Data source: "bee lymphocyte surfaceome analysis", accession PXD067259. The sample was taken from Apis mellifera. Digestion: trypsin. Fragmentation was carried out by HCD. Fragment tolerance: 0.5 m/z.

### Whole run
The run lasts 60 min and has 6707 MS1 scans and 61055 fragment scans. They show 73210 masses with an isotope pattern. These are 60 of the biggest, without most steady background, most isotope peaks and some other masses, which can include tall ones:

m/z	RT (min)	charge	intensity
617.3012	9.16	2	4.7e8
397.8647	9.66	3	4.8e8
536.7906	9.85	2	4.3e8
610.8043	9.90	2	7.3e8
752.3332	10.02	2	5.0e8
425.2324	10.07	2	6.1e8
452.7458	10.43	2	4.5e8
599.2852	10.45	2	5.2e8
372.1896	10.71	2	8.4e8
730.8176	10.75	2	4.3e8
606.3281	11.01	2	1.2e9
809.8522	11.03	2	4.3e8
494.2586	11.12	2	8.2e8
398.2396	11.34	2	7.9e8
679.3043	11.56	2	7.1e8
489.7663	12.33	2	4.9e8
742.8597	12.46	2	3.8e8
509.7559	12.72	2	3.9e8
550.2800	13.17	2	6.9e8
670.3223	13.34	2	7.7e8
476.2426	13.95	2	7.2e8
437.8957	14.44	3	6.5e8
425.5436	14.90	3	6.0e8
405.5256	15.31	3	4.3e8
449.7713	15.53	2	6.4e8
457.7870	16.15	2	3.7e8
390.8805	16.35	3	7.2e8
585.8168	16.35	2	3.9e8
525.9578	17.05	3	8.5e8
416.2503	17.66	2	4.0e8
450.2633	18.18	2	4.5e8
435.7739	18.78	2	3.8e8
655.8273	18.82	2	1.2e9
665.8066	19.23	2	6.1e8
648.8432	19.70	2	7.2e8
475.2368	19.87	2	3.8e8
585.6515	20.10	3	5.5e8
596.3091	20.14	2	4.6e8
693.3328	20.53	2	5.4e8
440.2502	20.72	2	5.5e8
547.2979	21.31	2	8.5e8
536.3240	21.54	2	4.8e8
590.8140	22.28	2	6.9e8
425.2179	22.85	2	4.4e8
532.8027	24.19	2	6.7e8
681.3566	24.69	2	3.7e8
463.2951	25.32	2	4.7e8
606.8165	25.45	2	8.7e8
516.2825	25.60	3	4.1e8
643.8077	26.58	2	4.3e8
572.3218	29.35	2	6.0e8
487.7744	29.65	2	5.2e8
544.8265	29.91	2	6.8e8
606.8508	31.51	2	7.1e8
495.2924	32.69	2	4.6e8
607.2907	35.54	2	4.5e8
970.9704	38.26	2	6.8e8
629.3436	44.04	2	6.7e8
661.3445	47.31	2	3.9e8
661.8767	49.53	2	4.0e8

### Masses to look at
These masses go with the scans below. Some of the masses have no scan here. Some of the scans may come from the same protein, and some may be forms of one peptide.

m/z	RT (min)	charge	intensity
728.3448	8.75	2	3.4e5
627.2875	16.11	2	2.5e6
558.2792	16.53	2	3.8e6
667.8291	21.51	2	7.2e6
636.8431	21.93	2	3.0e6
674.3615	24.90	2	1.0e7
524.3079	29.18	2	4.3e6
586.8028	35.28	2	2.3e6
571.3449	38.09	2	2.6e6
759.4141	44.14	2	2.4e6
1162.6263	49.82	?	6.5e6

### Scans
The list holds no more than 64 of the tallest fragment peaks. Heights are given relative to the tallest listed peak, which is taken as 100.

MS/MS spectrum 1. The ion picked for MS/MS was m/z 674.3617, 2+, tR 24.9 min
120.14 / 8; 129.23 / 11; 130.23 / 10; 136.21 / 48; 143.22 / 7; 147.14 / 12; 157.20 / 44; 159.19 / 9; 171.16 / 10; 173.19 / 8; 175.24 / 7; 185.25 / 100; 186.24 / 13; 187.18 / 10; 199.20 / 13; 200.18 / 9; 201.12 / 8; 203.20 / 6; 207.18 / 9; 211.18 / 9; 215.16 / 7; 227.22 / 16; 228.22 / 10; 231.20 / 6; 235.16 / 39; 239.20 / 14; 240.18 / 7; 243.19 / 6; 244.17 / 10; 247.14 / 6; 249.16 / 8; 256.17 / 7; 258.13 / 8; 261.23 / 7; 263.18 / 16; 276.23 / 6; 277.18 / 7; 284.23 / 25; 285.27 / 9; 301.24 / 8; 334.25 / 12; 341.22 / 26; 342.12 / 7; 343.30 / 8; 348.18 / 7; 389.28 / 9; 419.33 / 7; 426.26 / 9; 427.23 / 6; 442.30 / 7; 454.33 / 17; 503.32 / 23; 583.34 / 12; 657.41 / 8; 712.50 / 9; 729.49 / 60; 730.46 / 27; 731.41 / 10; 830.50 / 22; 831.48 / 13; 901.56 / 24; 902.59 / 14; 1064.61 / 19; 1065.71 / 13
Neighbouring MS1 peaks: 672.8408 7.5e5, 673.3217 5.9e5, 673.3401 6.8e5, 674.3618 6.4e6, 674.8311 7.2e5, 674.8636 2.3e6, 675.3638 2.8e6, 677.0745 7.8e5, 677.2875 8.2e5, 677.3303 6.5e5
Suggested sequence: LAVYATPENLEK
Confidence: firm, 99%
Explained peaks:
129.23	y1-H2O
136.21	immonium Y
147.14	y1
157.20	a2
185.25	b2
256.17	a3
276.23	y2
284.23	b3
389.28	y3
419.33	a4
442.30	y8-H2O++
503.32	y4
729.49	y6
730.46	y6 M+1
830.50	y7
831.48	y7 M+1
901.56	y8
902.59	y8 M+1
1064.61	y9
1065.71	y9 M+1

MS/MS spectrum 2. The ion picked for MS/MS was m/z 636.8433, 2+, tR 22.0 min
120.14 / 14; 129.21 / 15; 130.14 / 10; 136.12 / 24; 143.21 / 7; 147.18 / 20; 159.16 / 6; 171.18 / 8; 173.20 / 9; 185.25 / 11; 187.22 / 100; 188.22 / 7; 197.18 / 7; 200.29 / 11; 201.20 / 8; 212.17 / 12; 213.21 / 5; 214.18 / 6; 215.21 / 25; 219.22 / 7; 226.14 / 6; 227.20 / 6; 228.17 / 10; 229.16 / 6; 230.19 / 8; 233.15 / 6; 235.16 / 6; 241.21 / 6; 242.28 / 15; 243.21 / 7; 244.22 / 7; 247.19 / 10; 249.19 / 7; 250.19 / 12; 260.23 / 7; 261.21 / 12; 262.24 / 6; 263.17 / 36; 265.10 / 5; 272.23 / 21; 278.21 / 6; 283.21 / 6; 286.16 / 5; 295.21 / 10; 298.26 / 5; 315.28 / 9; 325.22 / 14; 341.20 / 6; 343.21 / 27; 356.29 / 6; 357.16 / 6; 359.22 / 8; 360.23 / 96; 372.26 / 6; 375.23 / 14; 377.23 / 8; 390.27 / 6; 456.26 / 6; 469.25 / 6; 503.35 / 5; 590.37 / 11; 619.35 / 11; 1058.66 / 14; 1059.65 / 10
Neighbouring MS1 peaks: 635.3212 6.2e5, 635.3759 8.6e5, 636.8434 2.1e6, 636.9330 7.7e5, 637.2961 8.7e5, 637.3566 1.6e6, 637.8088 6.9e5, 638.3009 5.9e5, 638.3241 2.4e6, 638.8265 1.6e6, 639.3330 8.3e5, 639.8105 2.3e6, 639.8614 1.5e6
Suggested sequence: TISGPNLSIENK
Confidence: firm, 99%
Explained peaks:
129.21	y1-H2O
147.18	y1
187.22	a2
197.18	b2-H2O
215.21	b2
244.22	y2-NH3
261.21	y2
341.20	b4-H2O
343.21	y6-H2O++
359.22	b4
372.26	y3-H2O
390.27	y3
456.26	b5
503.35	y4
590.37	y5
1058.66	y10
1059.65	y10 M+1

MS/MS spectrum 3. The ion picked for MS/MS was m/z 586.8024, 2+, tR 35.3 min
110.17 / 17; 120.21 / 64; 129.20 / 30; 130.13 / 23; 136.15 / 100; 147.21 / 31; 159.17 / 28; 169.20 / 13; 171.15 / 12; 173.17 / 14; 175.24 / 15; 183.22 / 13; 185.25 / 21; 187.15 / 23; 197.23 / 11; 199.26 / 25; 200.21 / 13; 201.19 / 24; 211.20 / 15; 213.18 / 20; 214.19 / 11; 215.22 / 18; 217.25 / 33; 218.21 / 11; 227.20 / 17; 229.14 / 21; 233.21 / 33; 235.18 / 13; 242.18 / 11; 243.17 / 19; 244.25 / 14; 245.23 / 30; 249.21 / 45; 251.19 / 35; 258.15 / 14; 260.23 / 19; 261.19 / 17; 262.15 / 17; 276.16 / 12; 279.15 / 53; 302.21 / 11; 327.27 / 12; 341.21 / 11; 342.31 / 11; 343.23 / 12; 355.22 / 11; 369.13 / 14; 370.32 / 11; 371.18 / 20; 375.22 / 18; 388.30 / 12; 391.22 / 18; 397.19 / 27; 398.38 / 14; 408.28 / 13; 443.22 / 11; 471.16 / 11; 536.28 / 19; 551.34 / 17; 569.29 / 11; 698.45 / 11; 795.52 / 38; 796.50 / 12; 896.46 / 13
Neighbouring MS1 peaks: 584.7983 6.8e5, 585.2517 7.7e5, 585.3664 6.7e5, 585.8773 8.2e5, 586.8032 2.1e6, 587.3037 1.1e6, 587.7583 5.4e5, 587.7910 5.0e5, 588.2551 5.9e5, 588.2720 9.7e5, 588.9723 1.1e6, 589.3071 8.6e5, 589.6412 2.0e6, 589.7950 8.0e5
Suggested sequence: YDVPFYQLK
Confidence: firm, 99%
Explained peaks:
120.21	immonium F
129.20	y1-H2O
147.21	y1
242.18	y2-H2O
243.17	y2-NH3
251.19	a2
260.23	y2
279.15	b2
388.30	y3
551.34	y4
698.45	y5
795.52	y6
796.50	y6 M+1
896.46	b7-NH3

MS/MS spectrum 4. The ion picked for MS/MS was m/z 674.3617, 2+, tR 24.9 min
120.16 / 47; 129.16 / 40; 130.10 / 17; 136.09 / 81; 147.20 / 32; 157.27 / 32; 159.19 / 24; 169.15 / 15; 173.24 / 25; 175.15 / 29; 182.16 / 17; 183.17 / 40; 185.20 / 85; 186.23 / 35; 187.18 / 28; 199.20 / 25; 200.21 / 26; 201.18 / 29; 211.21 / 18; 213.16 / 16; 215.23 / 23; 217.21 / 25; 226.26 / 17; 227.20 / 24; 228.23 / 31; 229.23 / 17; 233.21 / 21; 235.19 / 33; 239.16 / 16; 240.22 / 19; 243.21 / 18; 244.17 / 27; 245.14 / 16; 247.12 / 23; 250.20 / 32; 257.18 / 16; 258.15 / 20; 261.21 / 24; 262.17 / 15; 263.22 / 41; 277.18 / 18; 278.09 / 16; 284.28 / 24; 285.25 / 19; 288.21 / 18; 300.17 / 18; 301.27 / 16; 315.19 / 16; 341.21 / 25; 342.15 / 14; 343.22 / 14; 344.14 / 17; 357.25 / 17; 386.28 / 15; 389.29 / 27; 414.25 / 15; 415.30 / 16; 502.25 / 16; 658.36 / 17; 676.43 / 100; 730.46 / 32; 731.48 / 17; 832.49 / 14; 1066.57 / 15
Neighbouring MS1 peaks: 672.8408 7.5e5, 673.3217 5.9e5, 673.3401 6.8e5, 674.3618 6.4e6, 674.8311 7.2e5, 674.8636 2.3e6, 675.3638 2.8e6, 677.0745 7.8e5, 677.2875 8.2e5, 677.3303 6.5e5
The same precursor as scan 1 and at about the same time. Shared peaks include scan 1's b2, b3, y1 and y3.
Suggested sequence: LAVYATPENLEK
Confidence: good, 90%
Explained peaks:
129.16	y1-H2O
136.09	immonium Y
147.20	y1
157.27	a2
185.20	b2
258.15	y2-H2O
284.28	b3
389.29	y3

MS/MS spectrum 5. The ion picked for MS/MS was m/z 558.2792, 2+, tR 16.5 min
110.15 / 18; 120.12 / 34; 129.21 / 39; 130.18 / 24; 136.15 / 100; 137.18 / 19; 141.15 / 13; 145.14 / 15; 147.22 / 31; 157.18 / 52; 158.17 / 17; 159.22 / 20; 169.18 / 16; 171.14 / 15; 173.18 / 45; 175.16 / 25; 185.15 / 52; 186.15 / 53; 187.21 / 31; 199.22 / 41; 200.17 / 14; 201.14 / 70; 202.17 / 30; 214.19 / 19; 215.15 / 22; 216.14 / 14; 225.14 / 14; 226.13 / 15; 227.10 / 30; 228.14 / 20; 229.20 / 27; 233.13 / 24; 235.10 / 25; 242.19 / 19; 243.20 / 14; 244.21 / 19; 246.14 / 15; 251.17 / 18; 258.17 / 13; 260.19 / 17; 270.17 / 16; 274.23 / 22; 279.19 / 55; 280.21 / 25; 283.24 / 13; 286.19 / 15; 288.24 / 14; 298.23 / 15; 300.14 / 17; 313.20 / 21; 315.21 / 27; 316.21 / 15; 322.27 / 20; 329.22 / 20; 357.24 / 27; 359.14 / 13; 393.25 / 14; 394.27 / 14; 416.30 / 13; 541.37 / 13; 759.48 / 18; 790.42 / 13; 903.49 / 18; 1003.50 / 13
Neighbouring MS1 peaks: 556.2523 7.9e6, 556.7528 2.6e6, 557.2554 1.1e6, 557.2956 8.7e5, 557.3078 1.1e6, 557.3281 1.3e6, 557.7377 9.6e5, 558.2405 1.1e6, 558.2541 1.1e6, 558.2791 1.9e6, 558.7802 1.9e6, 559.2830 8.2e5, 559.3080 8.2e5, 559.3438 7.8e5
Suggested sequence: no reliable match

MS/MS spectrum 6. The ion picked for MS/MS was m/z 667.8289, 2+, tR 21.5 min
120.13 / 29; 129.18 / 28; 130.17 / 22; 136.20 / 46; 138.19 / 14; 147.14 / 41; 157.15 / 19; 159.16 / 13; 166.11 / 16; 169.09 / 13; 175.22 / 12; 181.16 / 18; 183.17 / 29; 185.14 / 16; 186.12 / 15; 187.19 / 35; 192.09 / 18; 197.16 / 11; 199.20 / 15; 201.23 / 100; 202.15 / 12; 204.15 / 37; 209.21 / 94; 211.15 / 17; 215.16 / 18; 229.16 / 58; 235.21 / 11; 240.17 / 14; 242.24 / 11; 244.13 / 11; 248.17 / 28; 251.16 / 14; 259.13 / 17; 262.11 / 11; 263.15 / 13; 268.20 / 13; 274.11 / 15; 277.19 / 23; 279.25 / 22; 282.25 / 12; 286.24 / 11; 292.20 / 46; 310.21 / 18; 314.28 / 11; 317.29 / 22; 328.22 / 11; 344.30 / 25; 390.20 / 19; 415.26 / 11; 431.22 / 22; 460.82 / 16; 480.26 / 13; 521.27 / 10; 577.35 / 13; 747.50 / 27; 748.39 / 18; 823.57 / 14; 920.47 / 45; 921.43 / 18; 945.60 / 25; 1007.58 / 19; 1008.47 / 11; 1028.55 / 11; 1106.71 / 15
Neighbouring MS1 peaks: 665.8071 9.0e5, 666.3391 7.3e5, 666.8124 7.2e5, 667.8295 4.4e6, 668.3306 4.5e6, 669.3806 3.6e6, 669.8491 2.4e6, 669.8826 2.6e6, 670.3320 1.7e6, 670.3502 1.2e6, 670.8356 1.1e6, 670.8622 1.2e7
Suggested sequence: EVVSPMDSTELK
Confidence: firm, 99%
Explained peaks:
129.18	y1-H2O
147.14	y1
201.23	a2
211.15	b2-H2O
229.16	b2
242.24	y2-H2O
310.21	b3-H2O
328.22	b3
415.26	b4
460.82	y8++
577.35	y5
823.57	y7
920.47	y8
921.43	y8 M+1
1007.58	y9
1008.47	y9 M+1
1106.71	y10

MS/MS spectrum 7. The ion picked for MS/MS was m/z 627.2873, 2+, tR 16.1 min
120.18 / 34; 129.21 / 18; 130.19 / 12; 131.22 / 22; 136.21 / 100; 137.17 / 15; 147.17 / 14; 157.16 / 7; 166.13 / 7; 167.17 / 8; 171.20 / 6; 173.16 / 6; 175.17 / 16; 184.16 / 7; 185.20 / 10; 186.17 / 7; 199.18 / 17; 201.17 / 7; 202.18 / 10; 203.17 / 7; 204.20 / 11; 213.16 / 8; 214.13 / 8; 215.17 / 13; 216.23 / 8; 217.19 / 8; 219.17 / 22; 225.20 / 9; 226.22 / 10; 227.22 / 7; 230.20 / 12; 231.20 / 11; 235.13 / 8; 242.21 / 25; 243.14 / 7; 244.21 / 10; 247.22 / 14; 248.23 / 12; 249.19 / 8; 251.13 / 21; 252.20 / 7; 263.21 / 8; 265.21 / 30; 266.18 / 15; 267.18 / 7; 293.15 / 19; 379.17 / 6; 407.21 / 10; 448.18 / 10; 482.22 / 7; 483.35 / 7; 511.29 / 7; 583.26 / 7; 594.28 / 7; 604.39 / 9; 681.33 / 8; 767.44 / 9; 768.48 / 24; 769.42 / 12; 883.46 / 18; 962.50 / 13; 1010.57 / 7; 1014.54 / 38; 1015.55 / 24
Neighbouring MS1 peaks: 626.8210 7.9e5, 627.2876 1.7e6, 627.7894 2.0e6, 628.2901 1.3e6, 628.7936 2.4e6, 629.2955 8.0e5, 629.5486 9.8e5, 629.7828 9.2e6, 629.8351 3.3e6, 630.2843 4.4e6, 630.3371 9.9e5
Suggested sequence: YENYTTSFTK
Confidence: firm, 99%
Explained peaks:
120.18	immonium F
129.21	y1-H2O
147.17	y1
230.20	y2-H2O
265.21	a2
293.15	b2
379.17	a3
407.21	b3
482.22	y4
583.26	y5

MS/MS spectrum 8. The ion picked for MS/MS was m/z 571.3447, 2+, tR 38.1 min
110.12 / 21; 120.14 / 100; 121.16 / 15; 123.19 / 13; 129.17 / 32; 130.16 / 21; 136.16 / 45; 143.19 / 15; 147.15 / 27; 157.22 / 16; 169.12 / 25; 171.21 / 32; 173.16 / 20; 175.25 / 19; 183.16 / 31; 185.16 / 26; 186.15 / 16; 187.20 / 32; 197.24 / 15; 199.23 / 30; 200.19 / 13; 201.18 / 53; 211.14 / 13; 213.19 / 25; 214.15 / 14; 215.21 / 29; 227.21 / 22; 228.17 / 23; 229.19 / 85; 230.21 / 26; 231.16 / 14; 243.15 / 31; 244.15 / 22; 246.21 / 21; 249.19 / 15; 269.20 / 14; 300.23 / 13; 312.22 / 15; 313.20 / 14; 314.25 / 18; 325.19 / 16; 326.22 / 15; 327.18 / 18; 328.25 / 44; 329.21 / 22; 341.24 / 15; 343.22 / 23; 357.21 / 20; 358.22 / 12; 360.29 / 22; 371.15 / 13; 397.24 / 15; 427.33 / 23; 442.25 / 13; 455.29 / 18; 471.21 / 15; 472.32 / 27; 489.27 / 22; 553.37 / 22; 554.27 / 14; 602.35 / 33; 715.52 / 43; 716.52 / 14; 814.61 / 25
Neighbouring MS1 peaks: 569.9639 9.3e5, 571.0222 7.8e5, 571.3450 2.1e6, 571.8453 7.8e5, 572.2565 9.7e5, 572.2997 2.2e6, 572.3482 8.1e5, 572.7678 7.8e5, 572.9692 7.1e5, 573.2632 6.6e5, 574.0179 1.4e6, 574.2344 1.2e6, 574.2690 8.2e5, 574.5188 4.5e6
Suggested sequence: IDVVLLENVK
Confidence: firm, 99%
Explained peaks:
129.17	y1-H2O
147.15	y1
201.18	a2
211.14	b2-H2O
229.19	b2
246.21	y2
300.23	a3
328.25	b3
343.22	y3-NH3
360.29	y3
427.33	b4
472.32	y4-NH3
489.27	y4
602.35	y5
715.52	y6
716.52	y6 M+1
814.61	y7

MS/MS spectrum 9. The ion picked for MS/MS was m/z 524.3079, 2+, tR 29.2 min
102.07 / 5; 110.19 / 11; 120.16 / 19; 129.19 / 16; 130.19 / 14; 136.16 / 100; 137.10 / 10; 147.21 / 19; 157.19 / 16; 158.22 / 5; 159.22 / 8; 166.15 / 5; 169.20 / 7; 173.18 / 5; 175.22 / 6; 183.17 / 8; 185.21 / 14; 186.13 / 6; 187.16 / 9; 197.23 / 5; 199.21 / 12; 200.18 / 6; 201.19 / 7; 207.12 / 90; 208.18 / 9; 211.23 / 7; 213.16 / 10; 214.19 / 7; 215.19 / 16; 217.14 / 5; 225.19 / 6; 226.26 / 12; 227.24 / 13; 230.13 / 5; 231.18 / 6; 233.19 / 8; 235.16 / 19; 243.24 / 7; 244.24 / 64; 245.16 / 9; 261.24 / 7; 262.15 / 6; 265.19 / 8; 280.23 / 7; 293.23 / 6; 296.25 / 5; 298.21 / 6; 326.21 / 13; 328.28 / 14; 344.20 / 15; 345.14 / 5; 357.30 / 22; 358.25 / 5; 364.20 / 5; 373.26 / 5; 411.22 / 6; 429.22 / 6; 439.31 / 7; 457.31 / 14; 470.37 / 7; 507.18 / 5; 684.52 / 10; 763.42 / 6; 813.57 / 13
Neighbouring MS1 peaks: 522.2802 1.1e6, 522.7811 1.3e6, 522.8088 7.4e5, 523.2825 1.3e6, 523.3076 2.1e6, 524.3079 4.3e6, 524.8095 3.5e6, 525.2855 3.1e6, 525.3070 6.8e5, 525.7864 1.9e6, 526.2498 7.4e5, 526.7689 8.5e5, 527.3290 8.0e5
Suggested sequence: AYETLILPK
Confidence: firm, 99%
Explained peaks:
129.19	y1-H2O
136.16	immonium Y
147.21	y1
207.12	a2
217.14	b2-H2O
226.26	y2-H2O
227.24	y2-NH3
235.16	b2
244.24	y2
357.30	y3
358.25	y3 M+1
364.20	b3
470.37	y4
684.52	y6
813.57	y7

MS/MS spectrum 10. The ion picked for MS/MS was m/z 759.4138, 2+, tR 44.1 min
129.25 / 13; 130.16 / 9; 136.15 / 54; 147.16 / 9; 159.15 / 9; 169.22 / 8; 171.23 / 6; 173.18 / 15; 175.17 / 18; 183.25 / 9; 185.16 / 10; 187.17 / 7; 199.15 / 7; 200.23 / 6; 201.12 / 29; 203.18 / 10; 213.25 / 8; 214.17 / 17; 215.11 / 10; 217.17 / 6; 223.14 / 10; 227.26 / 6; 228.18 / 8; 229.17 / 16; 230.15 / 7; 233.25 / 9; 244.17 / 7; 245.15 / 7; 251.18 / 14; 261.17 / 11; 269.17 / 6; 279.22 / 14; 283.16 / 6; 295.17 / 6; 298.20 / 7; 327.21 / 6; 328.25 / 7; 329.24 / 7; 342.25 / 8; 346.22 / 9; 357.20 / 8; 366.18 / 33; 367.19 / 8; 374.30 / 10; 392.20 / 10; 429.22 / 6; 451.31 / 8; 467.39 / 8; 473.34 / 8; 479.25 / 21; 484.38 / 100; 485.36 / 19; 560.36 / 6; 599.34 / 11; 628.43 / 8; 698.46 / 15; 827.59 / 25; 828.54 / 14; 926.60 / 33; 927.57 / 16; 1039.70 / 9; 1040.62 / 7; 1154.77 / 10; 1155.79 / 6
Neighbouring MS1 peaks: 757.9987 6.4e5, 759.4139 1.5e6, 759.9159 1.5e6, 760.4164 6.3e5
Suggested sequence: ISYDIVEVDPVLR
Confidence: firm, 99%
Explained peaks:
136.15	immonium Y
173.18	a2
175.17	y1
183.25	b2-H2O
201.12	b2
346.22	b3-H2O
451.31	a4
467.39	y4-NH3
479.25	b4
484.38	y4
485.36	y4 M+1
599.34	y5
698.46	y6
827.59	y7
828.54	y7 M+1
926.60	y8
927.57	y8 M+1
1039.70	y9
1040.62	y9 M+1
1154.77	y10
1155.79	y10 M+1

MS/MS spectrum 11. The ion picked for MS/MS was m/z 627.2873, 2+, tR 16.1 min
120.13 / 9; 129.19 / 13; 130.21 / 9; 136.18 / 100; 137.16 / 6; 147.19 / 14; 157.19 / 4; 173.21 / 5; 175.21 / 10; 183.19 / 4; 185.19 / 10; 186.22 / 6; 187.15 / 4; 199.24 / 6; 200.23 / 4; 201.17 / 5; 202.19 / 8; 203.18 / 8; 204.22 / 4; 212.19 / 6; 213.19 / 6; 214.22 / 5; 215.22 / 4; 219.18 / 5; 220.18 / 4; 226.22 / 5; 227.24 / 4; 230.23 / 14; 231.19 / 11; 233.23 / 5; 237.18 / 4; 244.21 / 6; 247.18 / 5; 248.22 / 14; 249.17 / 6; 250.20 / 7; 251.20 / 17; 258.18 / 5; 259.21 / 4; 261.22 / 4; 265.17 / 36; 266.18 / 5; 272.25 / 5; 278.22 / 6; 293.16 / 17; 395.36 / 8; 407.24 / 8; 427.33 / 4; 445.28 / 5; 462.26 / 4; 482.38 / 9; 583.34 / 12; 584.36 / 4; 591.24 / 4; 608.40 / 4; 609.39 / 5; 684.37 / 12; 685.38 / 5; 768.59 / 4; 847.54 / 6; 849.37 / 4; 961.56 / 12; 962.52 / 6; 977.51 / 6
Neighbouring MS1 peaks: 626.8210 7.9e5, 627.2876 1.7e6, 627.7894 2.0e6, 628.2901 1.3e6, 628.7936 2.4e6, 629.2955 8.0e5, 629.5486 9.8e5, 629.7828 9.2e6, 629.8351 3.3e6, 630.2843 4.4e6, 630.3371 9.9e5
The same precursor as scan 7 and at about the same time. Shared peaks include that scan's b2, b3, y1, y4 and y5.
Suggested sequence: YENYTTSFTK
Confidence: firm, 99%
Explained peaks:
120.13	immonium F
129.19	y1-H2O
147.19	y1
230.23	y2-H2O
248.22	y2
265.17	a2
293.16	b2
395.36	y3
407.24	b3
482.38	y4
583.34	y5
584.36	y5 M+1
684.37	y6
685.38	y6 M+1
847.54	y7
961.56	y8
962.52	y8 M+1

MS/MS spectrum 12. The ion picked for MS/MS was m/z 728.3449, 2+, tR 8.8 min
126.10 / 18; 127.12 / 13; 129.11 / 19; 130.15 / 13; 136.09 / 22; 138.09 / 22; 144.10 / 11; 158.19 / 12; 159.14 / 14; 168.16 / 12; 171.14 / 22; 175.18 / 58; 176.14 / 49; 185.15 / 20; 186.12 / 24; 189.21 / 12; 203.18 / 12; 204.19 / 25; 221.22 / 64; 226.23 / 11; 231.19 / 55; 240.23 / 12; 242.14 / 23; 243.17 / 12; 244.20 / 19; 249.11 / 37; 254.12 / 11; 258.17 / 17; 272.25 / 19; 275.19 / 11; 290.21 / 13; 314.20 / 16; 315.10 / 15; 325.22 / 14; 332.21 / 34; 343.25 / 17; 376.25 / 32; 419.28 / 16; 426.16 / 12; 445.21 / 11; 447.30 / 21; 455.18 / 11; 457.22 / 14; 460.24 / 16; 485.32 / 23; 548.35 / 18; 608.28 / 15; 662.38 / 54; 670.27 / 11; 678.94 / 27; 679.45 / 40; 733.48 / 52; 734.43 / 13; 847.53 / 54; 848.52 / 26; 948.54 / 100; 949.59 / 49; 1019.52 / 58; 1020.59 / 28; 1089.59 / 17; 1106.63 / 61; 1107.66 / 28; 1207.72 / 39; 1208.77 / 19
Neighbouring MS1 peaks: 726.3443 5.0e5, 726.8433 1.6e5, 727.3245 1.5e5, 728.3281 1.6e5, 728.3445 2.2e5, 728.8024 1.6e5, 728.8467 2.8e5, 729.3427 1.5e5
Suggested sequence: FTTSATNANTASNR
Confidence: firm, 99%
Explained peaks:
158.19	y1-NH3
175.18	y1
221.22	a2
231.19	b2-H2O
249.11	b2
272.25	y2-NH3
332.21	b3-H2O
376.25	y3
419.28	b4-H2O
447.30	y4
548.35	y5
662.38	y6
733.48	y7
734.43	y7 M+1
847.53	y8
848.52	y8 M+1
948.54	y9
949.59	y9 M+1
1019.52	y10
1020.59	y10 M+1
1089.59	y11-NH3
1106.63	y11
1107.66	y11 M+1
1207.72	y12
1208.77	y12 M+1

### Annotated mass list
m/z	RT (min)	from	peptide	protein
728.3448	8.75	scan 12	FTTSATNANTASNR	Cell division cycle and apoptosis regulator protein 1 (A0A7M7GNT0)
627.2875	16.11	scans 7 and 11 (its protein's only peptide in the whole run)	YENYTTSFTK	Large ribosomal subunit protein bL17m (A0A7M7R639) (rests on one peptide)
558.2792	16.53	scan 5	unknown	-
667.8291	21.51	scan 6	EVVSPMDSTELK	Prostaglandin E synthase 2 isoform X1 (A0A7M7MPB1)
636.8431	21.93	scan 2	TISGPNLSIENK	Large ribosomal subunit protein bL9m (A0A7M7FYS0)
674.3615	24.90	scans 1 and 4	LAVYATPENLEK	Large ribosomal subunit protein bL9m (A0A7M7FYS0)
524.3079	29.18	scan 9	AYETLILPK	Large ribosomal subunit protein bL9m (A0A7M7FYS0)
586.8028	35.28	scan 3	YDVPFYQLK	Large ribosomal subunit protein bL9m (A0A7M7FYS0)
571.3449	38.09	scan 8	IDVVLLENVK	Large ribosomal subunit protein bL9m (A0A7M7FYS0)
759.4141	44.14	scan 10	ISYDIVEVDPVLR	Prostaglandin E synthase 2 isoform X1 (A0A7M7MPB1)
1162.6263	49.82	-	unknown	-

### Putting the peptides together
- Scans 1, 2, 3, 4, 8 and 9: 5 peptides of Large ribosomal subunit protein bL9m (725866, A0A7M7FYS0). These scans cover residues 75-84, 100-120, 191-202 and 235-243 of its 271 residues.
- Scans 6 and 10: 2 peptides of Prostaglandin E synthase 2 isoform X1 (LOC726977, A0A7M7MPB1). These scans cover residues 101-112 and 136-148 of its 397 residues.